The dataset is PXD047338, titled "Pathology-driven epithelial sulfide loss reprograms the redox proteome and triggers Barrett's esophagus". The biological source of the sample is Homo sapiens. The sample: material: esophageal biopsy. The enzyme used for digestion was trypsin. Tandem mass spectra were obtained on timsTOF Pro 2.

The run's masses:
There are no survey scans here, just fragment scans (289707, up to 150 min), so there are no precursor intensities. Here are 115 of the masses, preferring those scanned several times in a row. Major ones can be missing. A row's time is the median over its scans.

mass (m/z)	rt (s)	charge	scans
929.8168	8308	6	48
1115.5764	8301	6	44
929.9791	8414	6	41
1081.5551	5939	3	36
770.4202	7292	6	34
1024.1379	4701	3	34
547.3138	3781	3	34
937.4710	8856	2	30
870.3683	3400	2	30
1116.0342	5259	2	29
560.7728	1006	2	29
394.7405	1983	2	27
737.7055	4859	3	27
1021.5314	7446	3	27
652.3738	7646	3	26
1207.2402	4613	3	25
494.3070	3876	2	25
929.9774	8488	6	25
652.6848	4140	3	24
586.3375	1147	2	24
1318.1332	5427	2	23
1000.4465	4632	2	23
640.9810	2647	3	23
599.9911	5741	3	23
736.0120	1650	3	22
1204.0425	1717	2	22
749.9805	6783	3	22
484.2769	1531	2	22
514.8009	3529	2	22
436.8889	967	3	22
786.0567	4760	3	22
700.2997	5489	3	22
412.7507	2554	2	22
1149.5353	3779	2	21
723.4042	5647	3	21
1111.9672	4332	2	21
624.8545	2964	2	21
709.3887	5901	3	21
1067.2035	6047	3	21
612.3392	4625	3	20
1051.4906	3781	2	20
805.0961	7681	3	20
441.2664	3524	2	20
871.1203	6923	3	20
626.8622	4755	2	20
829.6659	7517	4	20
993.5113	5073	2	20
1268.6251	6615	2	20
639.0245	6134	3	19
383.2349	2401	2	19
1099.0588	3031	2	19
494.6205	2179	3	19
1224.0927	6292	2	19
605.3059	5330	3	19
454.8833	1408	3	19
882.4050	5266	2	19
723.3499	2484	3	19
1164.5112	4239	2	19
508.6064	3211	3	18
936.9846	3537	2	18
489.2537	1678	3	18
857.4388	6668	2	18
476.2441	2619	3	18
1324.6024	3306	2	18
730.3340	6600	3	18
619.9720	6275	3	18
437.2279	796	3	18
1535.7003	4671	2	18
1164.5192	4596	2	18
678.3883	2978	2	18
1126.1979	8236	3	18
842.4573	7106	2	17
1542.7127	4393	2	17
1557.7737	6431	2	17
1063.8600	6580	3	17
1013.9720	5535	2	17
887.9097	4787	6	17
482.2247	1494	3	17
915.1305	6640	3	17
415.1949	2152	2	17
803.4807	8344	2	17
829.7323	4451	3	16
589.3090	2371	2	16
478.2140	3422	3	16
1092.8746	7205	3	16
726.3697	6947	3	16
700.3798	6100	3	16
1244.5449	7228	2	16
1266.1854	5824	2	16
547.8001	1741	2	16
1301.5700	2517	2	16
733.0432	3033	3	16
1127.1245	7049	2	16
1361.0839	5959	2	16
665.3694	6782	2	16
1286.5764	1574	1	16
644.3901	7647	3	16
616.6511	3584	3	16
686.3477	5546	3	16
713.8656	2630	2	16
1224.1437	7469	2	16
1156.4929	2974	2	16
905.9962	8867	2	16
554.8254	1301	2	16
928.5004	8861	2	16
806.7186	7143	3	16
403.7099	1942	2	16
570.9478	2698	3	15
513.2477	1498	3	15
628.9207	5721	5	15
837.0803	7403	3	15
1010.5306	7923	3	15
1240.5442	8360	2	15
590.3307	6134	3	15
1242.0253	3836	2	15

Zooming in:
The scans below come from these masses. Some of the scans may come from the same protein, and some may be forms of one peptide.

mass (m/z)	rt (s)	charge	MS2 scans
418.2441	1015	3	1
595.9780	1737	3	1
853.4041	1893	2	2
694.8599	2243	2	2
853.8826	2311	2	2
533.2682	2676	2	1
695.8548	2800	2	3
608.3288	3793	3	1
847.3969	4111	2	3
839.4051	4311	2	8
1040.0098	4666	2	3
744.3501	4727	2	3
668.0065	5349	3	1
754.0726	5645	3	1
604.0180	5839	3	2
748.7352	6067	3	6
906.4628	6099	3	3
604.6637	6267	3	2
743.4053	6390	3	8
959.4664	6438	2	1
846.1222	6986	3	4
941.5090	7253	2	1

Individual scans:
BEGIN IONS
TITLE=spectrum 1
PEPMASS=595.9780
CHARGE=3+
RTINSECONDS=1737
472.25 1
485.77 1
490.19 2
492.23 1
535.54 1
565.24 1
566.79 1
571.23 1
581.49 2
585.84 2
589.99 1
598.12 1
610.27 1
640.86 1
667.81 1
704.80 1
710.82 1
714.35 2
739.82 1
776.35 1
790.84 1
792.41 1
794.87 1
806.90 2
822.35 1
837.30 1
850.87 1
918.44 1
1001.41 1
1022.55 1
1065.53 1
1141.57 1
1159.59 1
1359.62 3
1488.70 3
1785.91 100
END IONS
Peptide: RRANENSNIQVLSER
Reliability: 60%
Source protein: Pre-mRNA 3'-end-processing factor FIP1 (FIP1L1, Q6UN15), if the peptide is right
Peak annotations: 806.90 y14-NH3^2; 1159.59 y10; 589.99 p-H2O^3

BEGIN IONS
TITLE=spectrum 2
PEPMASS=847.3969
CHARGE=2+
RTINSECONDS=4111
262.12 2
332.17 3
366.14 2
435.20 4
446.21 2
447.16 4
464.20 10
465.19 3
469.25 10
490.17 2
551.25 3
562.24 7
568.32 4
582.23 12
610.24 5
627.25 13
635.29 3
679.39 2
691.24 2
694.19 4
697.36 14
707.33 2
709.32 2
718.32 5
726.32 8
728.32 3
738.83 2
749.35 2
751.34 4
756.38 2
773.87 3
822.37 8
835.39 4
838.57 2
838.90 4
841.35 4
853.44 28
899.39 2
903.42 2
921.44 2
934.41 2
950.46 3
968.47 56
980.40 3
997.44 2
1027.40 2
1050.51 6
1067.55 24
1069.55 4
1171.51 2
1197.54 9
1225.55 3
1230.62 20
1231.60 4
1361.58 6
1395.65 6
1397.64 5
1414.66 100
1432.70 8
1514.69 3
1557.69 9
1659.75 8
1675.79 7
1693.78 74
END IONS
Peptide: FNW[Oxidation]YVDGVEVHNAK
Reliability: 90%
Source protein: Immunoglobulin gamma-1 heavy chain (P0DOX5) (or a close relative)
Peak annotations: 1414.66 y12-H2O; 1693.78 p; 968.47 y9; 853.44 y8; 1067.55 y10; 1230.62 y11; 697.36 y6; 627.25 b4; 469.25 y4; 464.20 b3; 726.32 b5; 1432.70 y12; 1050.51 y10-NH3; 610.24 b4-NH3; 841.35 b6; 568.32 y5; 838.90 p-NH3^2; 447.16 b3-NH3; 773.87 y13^2; 980.40 b8-NH3; 950.46 y9-H2O; 1225.55 b10; 262.12 b2; 738.83 b12^2; 997.44 b8

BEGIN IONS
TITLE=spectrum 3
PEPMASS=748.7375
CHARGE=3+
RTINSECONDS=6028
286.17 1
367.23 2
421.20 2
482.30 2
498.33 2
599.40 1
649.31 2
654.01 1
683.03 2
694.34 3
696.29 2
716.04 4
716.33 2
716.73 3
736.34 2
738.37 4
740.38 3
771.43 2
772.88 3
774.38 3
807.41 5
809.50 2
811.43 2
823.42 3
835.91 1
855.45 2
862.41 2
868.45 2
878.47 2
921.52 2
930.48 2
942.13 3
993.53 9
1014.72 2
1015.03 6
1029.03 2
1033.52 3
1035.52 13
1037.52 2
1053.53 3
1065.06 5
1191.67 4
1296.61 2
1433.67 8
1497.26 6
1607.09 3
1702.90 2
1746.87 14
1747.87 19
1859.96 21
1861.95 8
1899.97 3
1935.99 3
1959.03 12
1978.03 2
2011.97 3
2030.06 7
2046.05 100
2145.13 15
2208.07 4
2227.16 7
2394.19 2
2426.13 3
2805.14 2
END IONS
Peptide: VVSVLTVLHQDW[Oxidation]LNGKEYK
Reliability: 75%
Source protein: Immunoglobulin gamma-1 heavy chain (P0DOX5) (or a close relative), if the peptide is right
Peak annotations: 2046.05 y17; 1859.96 y15; 1747.87 y14 M+1; 2145.13 y18; 1746.87 y14; 1035.52 y8-H2O; 1959.03 y16; 1433.67 y11; 1015.03 y17-NH3^2; 1191.67 b11; 738.37 y6; 823.42 y13^2; 1053.53 y8; 930.48 y15^2; 421.20 y3-H2O; 1296.61 y10; 367.23 b4-H2O; 498.33 b5; 286.17 b3

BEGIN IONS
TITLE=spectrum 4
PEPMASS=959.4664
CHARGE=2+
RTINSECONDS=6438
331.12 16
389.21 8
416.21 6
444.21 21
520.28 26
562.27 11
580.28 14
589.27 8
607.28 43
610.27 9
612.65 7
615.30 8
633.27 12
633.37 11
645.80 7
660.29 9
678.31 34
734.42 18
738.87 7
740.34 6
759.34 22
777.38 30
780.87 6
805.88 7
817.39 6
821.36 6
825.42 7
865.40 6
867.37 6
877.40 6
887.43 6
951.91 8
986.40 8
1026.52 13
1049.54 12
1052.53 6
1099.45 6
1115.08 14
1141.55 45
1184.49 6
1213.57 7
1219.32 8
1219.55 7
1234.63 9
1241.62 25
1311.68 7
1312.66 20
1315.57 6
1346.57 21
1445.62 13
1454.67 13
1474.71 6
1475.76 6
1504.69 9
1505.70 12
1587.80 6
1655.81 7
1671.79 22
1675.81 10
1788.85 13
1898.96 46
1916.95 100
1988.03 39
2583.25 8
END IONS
Peptide: DSQLYAVDYETLTRPF
Reliability: 99%
Source protein: Small ribosomal subunit protein mS34 (MRPS34, P82930)
Peak annotations: 1141.55 y9; 607.28 b5; 678.31 b6; 777.38 b7; 520.28 y4; 444.21 b4; 734.42 y6; 331.12 b3; 1026.52 y8; 633.37 y5; 562.27 y9-H2O^2; 660.29 b6-H2O; 589.27 b5-H2O; 1311.68 y11; 1655.81 b14; 1587.80 y13; 1474.71 y12; 416.21 a4; 1184.49 b10

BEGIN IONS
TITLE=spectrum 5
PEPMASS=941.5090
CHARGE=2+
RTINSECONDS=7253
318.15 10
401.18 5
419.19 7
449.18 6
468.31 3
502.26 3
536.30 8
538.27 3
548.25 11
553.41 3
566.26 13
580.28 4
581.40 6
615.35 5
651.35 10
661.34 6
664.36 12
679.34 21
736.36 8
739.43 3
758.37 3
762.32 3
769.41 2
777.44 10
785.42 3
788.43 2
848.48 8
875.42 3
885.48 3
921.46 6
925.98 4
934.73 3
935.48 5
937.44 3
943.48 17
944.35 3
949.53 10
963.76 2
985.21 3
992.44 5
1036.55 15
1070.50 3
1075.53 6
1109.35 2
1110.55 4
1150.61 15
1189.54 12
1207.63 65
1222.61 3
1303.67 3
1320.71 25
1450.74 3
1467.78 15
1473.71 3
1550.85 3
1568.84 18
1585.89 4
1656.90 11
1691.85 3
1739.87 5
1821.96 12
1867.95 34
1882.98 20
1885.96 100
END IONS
Peptide: no reliable match

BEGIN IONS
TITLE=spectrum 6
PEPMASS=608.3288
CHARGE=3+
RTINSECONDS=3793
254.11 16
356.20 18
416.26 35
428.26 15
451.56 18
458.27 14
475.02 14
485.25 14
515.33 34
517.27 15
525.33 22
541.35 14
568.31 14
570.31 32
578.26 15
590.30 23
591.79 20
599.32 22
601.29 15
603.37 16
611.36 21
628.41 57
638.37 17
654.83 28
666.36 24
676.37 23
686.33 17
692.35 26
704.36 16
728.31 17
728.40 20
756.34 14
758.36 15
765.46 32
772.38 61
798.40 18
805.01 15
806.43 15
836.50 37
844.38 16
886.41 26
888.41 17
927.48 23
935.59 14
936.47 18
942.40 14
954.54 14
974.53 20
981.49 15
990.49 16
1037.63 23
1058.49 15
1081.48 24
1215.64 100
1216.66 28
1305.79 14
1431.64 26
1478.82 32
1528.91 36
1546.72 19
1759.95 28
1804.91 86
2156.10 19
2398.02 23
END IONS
Peptide: NTEKENATVAHLVGALR
Reliability: 99%
Source protein: FAS-associated death domain protein (FADD, Q13158)
Peak annotations: 628.41 y6; 836.50 y8; 416.26 y4; 515.33 y5; 1478.82 y14; 765.46 y7; 654.83 b12^2; 611.36 y12^2; 888.41 b8; 704.36 b13^2; 1058.49 b10; 935.59 y9

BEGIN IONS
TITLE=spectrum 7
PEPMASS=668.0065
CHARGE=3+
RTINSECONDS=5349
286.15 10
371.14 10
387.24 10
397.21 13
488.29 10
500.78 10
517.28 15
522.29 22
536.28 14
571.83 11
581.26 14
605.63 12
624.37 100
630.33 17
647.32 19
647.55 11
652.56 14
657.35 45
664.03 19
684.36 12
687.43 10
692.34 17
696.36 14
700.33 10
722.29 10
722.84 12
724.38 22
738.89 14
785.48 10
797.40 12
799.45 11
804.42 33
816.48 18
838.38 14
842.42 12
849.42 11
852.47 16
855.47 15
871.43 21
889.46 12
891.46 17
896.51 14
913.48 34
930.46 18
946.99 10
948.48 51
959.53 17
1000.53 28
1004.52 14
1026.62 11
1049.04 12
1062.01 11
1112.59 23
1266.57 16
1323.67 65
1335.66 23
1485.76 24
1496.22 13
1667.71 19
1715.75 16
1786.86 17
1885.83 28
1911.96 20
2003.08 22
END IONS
Peptide: KTTPPVLDSDGSFFLYSK
Reliability: 90%
Source protein: Immunoglobulin gamma-1 heavy chain (P0DOX5) (or a close relative)
Peak annotations: 624.37 b6; 948.48 y8; 657.35 y5; 804.42 y6; 522.29 int. PPVLD; 930.46 y8-H2O; 891.46 y7; 852.47 b8; 397.21 y3

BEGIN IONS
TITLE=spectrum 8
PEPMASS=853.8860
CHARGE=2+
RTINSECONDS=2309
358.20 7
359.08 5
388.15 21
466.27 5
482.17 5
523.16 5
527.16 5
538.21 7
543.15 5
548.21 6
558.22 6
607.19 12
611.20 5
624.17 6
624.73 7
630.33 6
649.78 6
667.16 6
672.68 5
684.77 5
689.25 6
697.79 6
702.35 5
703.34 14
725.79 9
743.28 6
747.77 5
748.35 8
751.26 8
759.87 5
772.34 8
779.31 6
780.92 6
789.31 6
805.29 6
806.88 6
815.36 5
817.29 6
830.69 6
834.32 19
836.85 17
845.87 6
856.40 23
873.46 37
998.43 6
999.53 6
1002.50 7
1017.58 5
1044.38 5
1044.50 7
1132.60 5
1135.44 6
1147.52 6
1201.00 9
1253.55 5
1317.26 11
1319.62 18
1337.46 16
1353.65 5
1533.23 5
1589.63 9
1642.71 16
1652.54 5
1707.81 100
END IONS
Peptide: NGDTSTEEPM[Oxidation]LNVQR
Reliability: 60%
Source protein: Small ribosomal subunit protein mS34 (MRPS34, P82930), if the peptide is right
Peak annotations: 873.46 y7; 388.15 b4; 834.32 b8; 1319.62 y11; 1002.50 y8; 558.22 b6-H2O; 817.29 b8-NH3

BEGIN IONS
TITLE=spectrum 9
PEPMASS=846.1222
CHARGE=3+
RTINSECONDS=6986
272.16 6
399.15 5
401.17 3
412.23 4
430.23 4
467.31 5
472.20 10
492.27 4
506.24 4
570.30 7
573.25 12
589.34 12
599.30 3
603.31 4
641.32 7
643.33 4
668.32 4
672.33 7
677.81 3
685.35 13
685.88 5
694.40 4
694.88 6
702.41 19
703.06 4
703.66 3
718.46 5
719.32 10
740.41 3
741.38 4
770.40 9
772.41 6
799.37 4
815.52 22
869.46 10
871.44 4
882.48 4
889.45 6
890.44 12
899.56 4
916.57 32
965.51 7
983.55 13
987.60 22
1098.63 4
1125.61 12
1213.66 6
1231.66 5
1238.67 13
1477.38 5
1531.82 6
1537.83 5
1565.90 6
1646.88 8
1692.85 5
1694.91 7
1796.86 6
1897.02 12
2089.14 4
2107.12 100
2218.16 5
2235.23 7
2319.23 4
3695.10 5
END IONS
Peptide: SLTQPITTEEVVIAATLQASAHQK
Reliability: 90%
Source protein: a variant or close relative of Supervillin (SVIL, O95425)
Peak annotations: 2107.12 y20; 1238.67 y12; 1897.02 y18; 1125.61 y11; 2235.23 y21; 570.30 y5; 965.51 y9-H2O; 1694.91 y16; 2218.16 y21-NH3; 882.48 y8; 430.23 b4; 2319.23 y22-NH3; 2089.14 y20-H2O; 412.23 y3; 492.27 y9^2

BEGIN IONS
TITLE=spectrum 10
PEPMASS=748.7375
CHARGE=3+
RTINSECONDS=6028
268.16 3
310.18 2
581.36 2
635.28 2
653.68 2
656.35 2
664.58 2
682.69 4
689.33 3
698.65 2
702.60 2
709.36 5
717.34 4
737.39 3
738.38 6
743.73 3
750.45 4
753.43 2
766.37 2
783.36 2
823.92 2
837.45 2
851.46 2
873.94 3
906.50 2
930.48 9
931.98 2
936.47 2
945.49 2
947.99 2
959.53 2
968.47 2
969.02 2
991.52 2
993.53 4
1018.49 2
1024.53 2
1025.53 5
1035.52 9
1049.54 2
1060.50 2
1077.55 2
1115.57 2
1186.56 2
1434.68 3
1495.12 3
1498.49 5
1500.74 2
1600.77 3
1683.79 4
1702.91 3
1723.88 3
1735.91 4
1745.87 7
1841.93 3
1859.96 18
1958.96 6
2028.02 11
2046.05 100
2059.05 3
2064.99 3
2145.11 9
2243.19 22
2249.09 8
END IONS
Peptide: VVSVLTVLHQDW[Oxidation]LNGKEYK
Reliability: 70%
Source protein: Immunoglobulin gamma-1 heavy chain (P0DOX5) (or a close relative), if the peptide is right
Peak annotations: 2046.05 y17; 1859.96 y15; 2028.02 y17-H2O; 1035.52 y8-H2O; 930.48 y15^2; 2145.11 y18; 738.38 y6; 717.34 y11^2; 682.69 y17^3; 1841.93 y15-H2O; 873.94 y14^2; 268.16 b3-H2O; 851.46 y7; 1049.54 b18^2; 581.36 b6-H2O; 653.68 y16^3

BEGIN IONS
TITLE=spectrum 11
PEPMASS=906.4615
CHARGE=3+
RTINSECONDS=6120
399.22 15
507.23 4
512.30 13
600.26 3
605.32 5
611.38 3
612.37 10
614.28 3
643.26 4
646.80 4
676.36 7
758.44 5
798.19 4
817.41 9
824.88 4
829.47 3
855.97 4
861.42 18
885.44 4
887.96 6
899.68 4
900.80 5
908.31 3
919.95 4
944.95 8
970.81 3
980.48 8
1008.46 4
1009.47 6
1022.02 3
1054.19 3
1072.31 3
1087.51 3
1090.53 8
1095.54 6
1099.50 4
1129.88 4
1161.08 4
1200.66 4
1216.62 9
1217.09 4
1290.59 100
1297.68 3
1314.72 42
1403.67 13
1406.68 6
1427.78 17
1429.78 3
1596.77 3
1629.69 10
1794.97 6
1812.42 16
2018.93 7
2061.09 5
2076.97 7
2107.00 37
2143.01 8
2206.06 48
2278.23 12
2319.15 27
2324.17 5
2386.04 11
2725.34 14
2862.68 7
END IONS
Peptide: DAVLLVFANKQDLPNAM[Oxidation]NAAEITDK
Reliability: 99%
Source protein: ADP-ribosylation factor 1 (ARF1, P84077) (or a close relative)
Peak annotations: 1290.59 y12; 2206.06 y20; 1314.72 b12; 2107.00 y19; 2319.15 y21; 861.42 y8; 1427.78 b13; 399.22 b4; 512.30 b5; 1403.67 y13; 1216.62 y22^2; 980.48 y18^2; 944.95 y17^2; 605.32 y5; 900.80 p-NH3^3; 758.44 b7; 1008.46 y9; 611.38 b6; 829.47 b8; 1297.68 b12-NH3

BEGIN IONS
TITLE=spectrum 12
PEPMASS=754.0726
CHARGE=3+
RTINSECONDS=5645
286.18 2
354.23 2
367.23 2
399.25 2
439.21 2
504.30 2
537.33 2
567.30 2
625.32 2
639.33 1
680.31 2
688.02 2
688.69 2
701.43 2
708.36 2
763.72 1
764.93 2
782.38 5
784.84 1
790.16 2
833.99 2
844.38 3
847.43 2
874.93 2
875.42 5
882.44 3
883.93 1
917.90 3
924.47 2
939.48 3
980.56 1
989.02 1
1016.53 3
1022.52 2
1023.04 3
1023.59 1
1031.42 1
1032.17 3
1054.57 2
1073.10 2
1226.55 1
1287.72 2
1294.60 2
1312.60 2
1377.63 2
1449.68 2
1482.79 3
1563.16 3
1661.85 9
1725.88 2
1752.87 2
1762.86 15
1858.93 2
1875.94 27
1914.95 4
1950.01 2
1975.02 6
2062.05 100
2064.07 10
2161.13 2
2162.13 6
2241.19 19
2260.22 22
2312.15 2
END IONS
Peptide: VVSVLTVLHQDW[Dioxidation]LNGKEYK
Reliability: 75%
Source protein: Immunoglobulin gamma-1 heavy chain (P0DOX5) (or a close relative), if the peptide is right
Peak annotations: 2062.05 y17; 1875.94 y15; 1762.86 y14; 1661.85 y13; 1975.02 y16; 1023.04 y17-NH3^2; 1858.93 y15-NH3; 1449.68 y11; 688.02 y17^3; 367.23 b4-H2O; 2161.13 y18; 1294.60 y10-H2O; 439.21 y3; 1312.60 y10; 1022.52 y17-H2O^2

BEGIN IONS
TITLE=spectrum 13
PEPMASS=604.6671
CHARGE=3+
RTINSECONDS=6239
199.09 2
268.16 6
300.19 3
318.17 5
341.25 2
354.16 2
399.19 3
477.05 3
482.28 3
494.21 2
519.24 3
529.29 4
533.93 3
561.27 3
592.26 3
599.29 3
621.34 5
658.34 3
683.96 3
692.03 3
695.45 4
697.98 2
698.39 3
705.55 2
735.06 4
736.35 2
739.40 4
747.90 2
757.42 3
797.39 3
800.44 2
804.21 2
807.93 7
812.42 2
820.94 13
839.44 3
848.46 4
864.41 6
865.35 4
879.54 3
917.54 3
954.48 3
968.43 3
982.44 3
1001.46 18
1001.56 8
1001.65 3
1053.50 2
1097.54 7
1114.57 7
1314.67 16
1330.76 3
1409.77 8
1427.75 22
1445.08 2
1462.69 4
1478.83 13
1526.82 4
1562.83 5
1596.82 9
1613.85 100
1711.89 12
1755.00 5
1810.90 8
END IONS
Peptide: VVSVLTVLHQDW[Trp->Kynurenin]LNGK
Reliability: 85%
Source protein: Immunoglobulin gamma-1 heavy chain (P0DOX5) (or a close relative)
Peak annotations: 1613.85 y14; 1427.75 y12; 1001.46 y8; 1314.67 y11; 1596.82 y14-NH3; 1114.57 y9; 1097.54 y9-NH3; 864.41 y7; 268.16 b3-H2O; 318.17 y3; 621.34 y5; 848.46 y15-NH3^2; 1526.82 y13; 739.40 b13-NH3^2; 747.90 b13^2; 736.35 y6

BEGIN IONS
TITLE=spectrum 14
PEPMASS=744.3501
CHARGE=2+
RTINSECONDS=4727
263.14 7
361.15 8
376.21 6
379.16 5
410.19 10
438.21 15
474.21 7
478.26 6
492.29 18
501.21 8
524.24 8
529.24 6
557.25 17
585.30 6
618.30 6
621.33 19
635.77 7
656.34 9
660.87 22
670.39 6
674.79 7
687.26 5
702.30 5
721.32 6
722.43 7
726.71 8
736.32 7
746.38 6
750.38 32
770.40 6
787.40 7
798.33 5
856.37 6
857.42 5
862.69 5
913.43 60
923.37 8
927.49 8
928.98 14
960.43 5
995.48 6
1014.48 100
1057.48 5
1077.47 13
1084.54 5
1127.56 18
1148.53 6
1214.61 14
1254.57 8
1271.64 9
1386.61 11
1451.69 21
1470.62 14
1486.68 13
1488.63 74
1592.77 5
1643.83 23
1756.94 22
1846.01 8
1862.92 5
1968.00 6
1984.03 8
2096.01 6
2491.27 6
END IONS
Peptide: ESGSLTYEEFLGR
Reliability: 99%
Source protein: RING finger protein 141 (RNF141, Q8WVD5)
Peak annotations: 1014.48 y8; 913.43 y7; 750.38 y6; 621.33 y5; 1127.56 y9; 492.29 y4; 557.25 b6-H2O; 1214.61 y10; 1271.64 y11; 474.21 b5

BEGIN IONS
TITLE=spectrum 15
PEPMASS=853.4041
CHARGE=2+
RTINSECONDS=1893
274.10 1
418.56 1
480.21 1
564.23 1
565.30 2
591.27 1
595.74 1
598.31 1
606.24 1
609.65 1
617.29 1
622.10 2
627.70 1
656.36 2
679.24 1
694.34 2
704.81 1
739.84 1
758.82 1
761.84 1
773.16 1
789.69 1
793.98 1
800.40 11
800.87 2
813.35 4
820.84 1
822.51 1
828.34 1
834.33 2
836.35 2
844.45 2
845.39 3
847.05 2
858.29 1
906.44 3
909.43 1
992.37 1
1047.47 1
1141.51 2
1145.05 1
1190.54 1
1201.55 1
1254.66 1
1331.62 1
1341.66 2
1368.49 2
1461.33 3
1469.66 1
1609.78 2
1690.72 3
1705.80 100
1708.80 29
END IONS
Peptide: HVQSLEPDPGTPGSER
Reliability: 90%
Source protein: ADP-ribosylhydrolase ARH3 (ADPRS, Q9NX46)
Peak annotations: 1705.80 p; 800.40 y8; 906.44 b8; 565.30 b5; 694.34 b6; 1141.51 y11; 1469.66 y14

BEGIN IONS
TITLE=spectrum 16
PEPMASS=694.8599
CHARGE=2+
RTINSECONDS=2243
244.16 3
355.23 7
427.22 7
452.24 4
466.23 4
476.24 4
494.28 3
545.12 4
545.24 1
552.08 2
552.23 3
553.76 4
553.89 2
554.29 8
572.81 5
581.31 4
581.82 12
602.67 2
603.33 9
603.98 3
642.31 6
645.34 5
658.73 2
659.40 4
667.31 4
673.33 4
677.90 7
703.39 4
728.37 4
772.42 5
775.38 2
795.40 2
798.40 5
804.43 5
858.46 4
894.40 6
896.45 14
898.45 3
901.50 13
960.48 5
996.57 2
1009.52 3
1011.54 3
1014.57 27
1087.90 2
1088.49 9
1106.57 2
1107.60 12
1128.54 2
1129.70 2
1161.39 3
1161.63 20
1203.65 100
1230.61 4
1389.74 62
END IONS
Peptide: ANPPITHLGDEPK
Reliability: 99%
Source protein: Supervillin (SVIL, O95425)
Peak annotations: 1203.65 y11; 896.45 y8; 901.50 b9; 1009.52 y9; 244.16 y2; 1106.57 y10; 795.40 y7; 1128.54 b11-NH3

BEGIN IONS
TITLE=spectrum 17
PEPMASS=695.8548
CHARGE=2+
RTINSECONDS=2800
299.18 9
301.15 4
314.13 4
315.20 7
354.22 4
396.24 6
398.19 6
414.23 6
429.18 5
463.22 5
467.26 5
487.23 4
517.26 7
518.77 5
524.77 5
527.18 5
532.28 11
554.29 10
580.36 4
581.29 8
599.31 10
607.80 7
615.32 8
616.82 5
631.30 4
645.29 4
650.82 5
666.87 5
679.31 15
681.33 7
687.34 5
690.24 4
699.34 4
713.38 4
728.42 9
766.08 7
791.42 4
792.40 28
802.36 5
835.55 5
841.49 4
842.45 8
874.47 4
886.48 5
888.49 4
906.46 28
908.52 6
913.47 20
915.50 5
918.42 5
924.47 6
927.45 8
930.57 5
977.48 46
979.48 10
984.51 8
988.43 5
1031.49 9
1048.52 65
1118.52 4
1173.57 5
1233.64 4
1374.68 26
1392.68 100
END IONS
Peptide: SAALAANLM[Oxidation]NSGVR
Reliability: 99%
Source protein: 15-hydroxyprostaglandin dehydrogenase [NAD(+)] (HPGD, P15428)
Peak annotations: 1048.52 y10; 977.48 y9; 792.40 y7; 906.46 y8; 679.31 y6; 532.28 y5; 599.31 b7; 1031.49 y10-NH3; 581.29 y11^2; 984.51 y10-CH4SO; 842.45 y8-CH4SO; 615.32 y6-CH4SO; 414.23 b5; 616.82 y12^2; 687.34 p-NH3^2; 467.26 b6-H2O; 524.77 y10^2

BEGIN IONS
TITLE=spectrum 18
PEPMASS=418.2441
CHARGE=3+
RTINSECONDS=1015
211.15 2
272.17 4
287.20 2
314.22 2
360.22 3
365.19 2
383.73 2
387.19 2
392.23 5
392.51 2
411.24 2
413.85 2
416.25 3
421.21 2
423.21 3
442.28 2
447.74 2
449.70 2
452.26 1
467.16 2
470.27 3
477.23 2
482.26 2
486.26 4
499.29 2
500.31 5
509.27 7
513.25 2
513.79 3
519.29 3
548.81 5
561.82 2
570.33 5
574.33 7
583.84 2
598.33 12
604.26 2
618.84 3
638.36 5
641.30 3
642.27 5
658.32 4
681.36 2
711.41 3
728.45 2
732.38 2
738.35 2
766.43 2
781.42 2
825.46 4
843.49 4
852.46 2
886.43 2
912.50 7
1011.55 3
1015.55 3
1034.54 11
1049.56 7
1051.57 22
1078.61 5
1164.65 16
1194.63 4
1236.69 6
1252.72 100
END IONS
Peptide: ALREQLNRPR
Reliability: 99%
Source protein: Small ribosomal subunit protein mS34 (MRPS34, P82930)
Peak annotations: 1252.72 p; 1051.57 y8-NH3; 1164.65 y9-NH3; 598.33 b5; 912.50 y7; 638.36 y5-NH3; 1078.61 b9; 392.23 y6^2; 825.46 b7; 272.17 y2; 470.27 b4; 711.41 b6; 766.43 y6-NH3; 442.28 a4; 411.24 y3-NH3; 447.74 y7-H2O^2; 452.26 b4-H2O

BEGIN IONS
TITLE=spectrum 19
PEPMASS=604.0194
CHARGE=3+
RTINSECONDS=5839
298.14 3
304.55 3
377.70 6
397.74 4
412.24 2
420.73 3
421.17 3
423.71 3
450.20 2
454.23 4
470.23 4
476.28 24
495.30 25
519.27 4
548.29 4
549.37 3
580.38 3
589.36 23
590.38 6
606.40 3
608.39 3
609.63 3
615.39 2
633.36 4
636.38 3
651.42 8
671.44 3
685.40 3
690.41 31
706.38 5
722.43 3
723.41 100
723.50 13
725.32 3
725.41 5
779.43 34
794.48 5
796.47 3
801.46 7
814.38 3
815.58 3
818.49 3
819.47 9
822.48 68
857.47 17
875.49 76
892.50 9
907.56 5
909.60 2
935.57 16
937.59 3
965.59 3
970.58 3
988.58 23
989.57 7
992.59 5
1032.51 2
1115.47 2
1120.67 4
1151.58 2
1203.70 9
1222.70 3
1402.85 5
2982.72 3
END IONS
Peptide: RLPGAIDVIGQTITISR
Reliability: 99%
Source protein: Pre-mRNA 3'-end-processing factor FIP1 (FIP1L1, Q6UN15)
Peak annotations: 723.41 b7; 875.49 y8; 822.48 b8; 690.41 y6; 495.30 b5; 476.28 y4; 988.58 y9; 589.36 y5; 857.47 y8-H2O; 935.57 b9; 1203.70 b12-H2O; 590.38 b6-H2O; 992.59 b10; 706.38 b7-NH3; 907.56 a9; 794.48 a8; 454.23 int. PGAID; 1120.67 b11; 608.39 b6; 685.40 y13-NH3^2; 970.58 y9-H2O

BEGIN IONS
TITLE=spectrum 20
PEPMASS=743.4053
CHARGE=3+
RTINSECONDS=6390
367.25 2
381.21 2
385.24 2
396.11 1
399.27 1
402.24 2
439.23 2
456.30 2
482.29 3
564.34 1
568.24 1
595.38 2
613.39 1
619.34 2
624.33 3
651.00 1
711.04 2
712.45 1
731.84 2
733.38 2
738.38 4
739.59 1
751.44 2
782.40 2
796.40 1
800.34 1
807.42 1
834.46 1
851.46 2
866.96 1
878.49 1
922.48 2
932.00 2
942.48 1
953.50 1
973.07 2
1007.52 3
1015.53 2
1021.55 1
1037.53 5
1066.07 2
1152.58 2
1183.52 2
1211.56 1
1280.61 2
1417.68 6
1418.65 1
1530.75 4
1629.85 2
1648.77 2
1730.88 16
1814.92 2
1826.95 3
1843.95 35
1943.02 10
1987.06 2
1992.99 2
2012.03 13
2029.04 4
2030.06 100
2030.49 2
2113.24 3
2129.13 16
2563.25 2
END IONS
Relative to scan 13, the neutral mass is about 416.21 Da heavier. Moved by the same mass: that scan's y5 to 1037.53 (y8 here), y6 to 1152.58 (y9 here), y7 to 1280.61 (y10 here), y8 to 1417.68 (y11 here), y11 to 1730.88 (y14 here).
Peptide: VVSVLTVLHQDWLNGKEYK
Reliability: 99%
Source protein: Immunoglobulin gamma-1 heavy chain (P0DOX5) (or a close relative)
Peak annotations: 2030.06 y17; 1843.95 y15; 1730.88 y14; 2129.13 y18; 2012.03 y17-H2O; 1943.02 y16; 1417.68 y11; 1037.53 y8; 1530.75 y12; 738.38 y6; 624.33 y5; 1826.95 y15-NH3; 1152.58 y9; 851.46 y7; 1629.85 y13; 1015.53 y17^2; 1280.61 y10; 385.24 b4; 922.48 y15^2

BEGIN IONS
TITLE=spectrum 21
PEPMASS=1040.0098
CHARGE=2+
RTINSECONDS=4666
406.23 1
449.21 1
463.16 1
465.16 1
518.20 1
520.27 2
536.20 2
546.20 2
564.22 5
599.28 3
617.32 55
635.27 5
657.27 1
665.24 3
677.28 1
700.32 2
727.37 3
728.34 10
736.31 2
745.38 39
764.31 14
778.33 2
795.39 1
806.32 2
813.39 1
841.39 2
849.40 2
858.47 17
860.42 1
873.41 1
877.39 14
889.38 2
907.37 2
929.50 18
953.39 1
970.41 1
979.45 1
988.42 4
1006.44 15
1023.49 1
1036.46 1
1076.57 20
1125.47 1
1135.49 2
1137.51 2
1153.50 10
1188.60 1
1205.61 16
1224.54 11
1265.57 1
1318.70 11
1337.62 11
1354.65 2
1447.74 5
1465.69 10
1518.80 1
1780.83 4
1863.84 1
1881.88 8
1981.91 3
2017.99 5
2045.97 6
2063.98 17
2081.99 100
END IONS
Peptide: M[Dioxidation]VSMPQTTAGTILDGVNVGR
Reliability: 15%
Lower-ranked matches: MVSM[Dioxidation]PQTTAGTILDGVNVGR (confidence 5%); GDEVMVELAENGKKAM[Oxidation]VNK selected as M+1 (confidence 5%)
Source protein: Supervillin (SVIL, O95425), if the peptide is right
Peak annotations (first sequence): 1137.51 b11; 1036.46 b10

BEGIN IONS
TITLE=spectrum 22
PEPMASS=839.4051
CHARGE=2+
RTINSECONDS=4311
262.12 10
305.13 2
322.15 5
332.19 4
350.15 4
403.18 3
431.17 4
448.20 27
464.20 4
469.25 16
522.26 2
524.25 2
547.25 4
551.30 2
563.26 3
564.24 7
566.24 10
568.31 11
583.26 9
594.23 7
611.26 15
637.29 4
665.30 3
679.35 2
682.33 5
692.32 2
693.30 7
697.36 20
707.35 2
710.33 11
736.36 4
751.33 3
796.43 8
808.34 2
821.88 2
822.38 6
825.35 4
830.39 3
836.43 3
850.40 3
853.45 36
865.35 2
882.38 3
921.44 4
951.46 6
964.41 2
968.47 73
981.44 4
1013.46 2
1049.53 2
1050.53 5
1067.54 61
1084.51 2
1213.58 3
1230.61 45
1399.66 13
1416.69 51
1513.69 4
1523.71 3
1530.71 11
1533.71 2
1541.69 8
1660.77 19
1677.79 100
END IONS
Relative to scan 2, the neutral mass is about 15.98 Da lighter. The peaks in common include scan 2's b2, y4, y5, y6, y8, y9, y10 and y11. Shifted by that mass: scan 2's b4 to 611.26, b5 to 710.33, b6 to 825.35, b8 to 981.44, y12 to 1416.69.
Peptide: FNWYVDGVEVHNAK
Reliability: 99%
Source protein: Immunoglobulin gamma-1 heavy chain (P0DOX5) (or a close relative)
Peak annotations: 1677.79 p; 968.47 y9; 1067.54 y10; 1416.69 y12; 1230.61 y11; 853.45 y8; 448.20 b3; 697.36 y6; 469.25 y4; 611.26 b4; 1399.66 y12-NH3; 1530.71 y13; 568.31 y5; 710.33 b5; 262.12 b2; 583.26 a4; 796.43 y7; 693.30 b5-NH3; 564.24 int. WYVD; 594.23 b4-NH3; 951.46 y9-NH3; 682.33 a5; 1050.53 y10-NH3; 322.15 int. WY-CO; 1513.69 b13-H2O; 332.19 y3; 825.35 b6; 431.17 b3-NH3; 350.15 int. WY; 981.44 b8; 836.43 y8-NH3; 563.26 int. NWYV; 665.30 b11-NH3^2; 830.39 p-H2O^2; 1213.58 y11-NH3; 882.38 b7; 808.34 b6-NH3; 692.32 b5-H2O; 865.35 b7-NH3; 964.41 b8-NH3; 679.35 y6-H2O; 1049.53 y10-H2O; 551.30 y5-NH3

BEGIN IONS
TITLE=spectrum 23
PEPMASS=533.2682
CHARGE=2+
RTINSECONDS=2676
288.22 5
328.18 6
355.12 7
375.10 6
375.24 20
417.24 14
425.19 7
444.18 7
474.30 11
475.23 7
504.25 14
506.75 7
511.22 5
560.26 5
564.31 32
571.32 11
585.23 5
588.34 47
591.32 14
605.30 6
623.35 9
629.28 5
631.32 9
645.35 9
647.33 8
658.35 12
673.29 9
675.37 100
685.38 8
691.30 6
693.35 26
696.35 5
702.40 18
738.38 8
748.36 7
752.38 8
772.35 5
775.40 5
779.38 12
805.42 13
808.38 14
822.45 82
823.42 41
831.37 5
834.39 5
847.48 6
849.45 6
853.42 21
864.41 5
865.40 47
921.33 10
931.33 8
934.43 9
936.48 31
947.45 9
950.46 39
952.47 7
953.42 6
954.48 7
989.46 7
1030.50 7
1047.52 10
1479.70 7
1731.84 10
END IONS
Peptide: ENFSNVSLR
Reliability: 99%
Source protein: Supervillin (SVIL, O95425)
Peak annotations: 675.37 y6; 822.45 y7; 588.34 y5; 936.48 y8; 805.42 y7-NH3; 658.35 y6-NH3; 474.30 y4; 571.32 y5-NH3; 673.29 b6-H2O; 691.30 b6

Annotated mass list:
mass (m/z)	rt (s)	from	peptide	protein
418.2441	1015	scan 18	ALREQLNRPR	MRPS34
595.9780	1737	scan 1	RRANENSNIQVLSER (uncertain)	FIP1L1, if the peptide is right
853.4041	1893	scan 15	HVQSLEPDPGTPGSER	ADPRS
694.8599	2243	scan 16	ANPPITHLGDEPK	SVIL
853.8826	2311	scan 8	NGDTSTEEPM[Oxidation]LNVQR (uncertain)	MRPS34, if the peptide is right
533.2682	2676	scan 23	ENFSNVSLR	SVIL
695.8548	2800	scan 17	SAALAANLM[Oxidation]NSGVR	HPGD
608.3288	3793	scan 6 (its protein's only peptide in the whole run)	NTEKENATVAHLVGALR	FADD (rests on one peptide)
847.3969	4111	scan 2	FNW[Oxidation]YVDGVEVHNAK	Immunoglobulin gamma-1 heavy chain (P0DOX5) (or a close relative)
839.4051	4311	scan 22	FNWYVDGVEVHNAK	Immunoglobulin gamma-1 heavy chain (P0DOX5) (or a close relative)
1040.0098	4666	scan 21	M[Dioxidation]VSMPQTTAGTILDGVNVGR (only a guess)	SVIL, if the peptide is right
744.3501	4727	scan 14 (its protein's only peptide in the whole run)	ESGSLTYEEFLGR	RNF141 (rests on one peptide)
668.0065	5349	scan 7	KTTPPVLDSDGSFFLYSK	Immunoglobulin gamma-1 heavy chain (P0DOX5) (or a close relative)
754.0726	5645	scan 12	VVSVLTVLHQDW[Dioxidation]LNGKEYK (uncertain)	Immunoglobulin gamma-1 heavy chain (P0DOX5) (or a close relative), if the peptide is right
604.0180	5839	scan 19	RLPGAIDVIGQTITISR	FIP1L1
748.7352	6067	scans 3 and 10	VVSVLTVLHQDW[Oxidation]LNGKEYK (uncertain)	Immunoglobulin gamma-1 heavy chain (P0DOX5) (or a close relative), if the peptide is right
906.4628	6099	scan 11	DAVLLVFANKQDLPNAM[Oxidation]NAAEITDK	ARF1 (or a close relative)
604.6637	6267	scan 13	VVSVLTVLHQDW[Trp->Kynurenin]LNGK	Immunoglobulin gamma-1 heavy chain (P0DOX5) (or a close relative)
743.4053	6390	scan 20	VVSVLTVLHQDWLNGKEYK	Immunoglobulin gamma-1 heavy chain (P0DOX5) (or a close relative)
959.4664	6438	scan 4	DSQLYAVDYETLTRPF	MRPS34
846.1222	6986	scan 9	SLTQPITTEEVVIAATLQASAHQK	a variant or close relative of SVIL
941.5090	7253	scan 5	unassigned	-

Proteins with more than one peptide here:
- Scans 2, 7, 13, 20 and 22: 4 peptides of Immunoglobulin gamma-1 heavy chain (P0DOX5). These scans cover residues 277-290, 304-322 and 394-411 of its 449 residues. Each could also come from a close relative. Scans 3, 10 and 12 may belong here too.
- Scans 4 and 18: 2 peptides of Small ribosomal subunit protein mS34 (MRPS34, P82930). These scans cover residues 20-45 of its 218 residues. Scan 8 may belong here too.
- Scans 9, 16 and 23: 3 peptides of Supervillin (SVIL, O95425) or of its close relatives. Scan 21 may belong here too.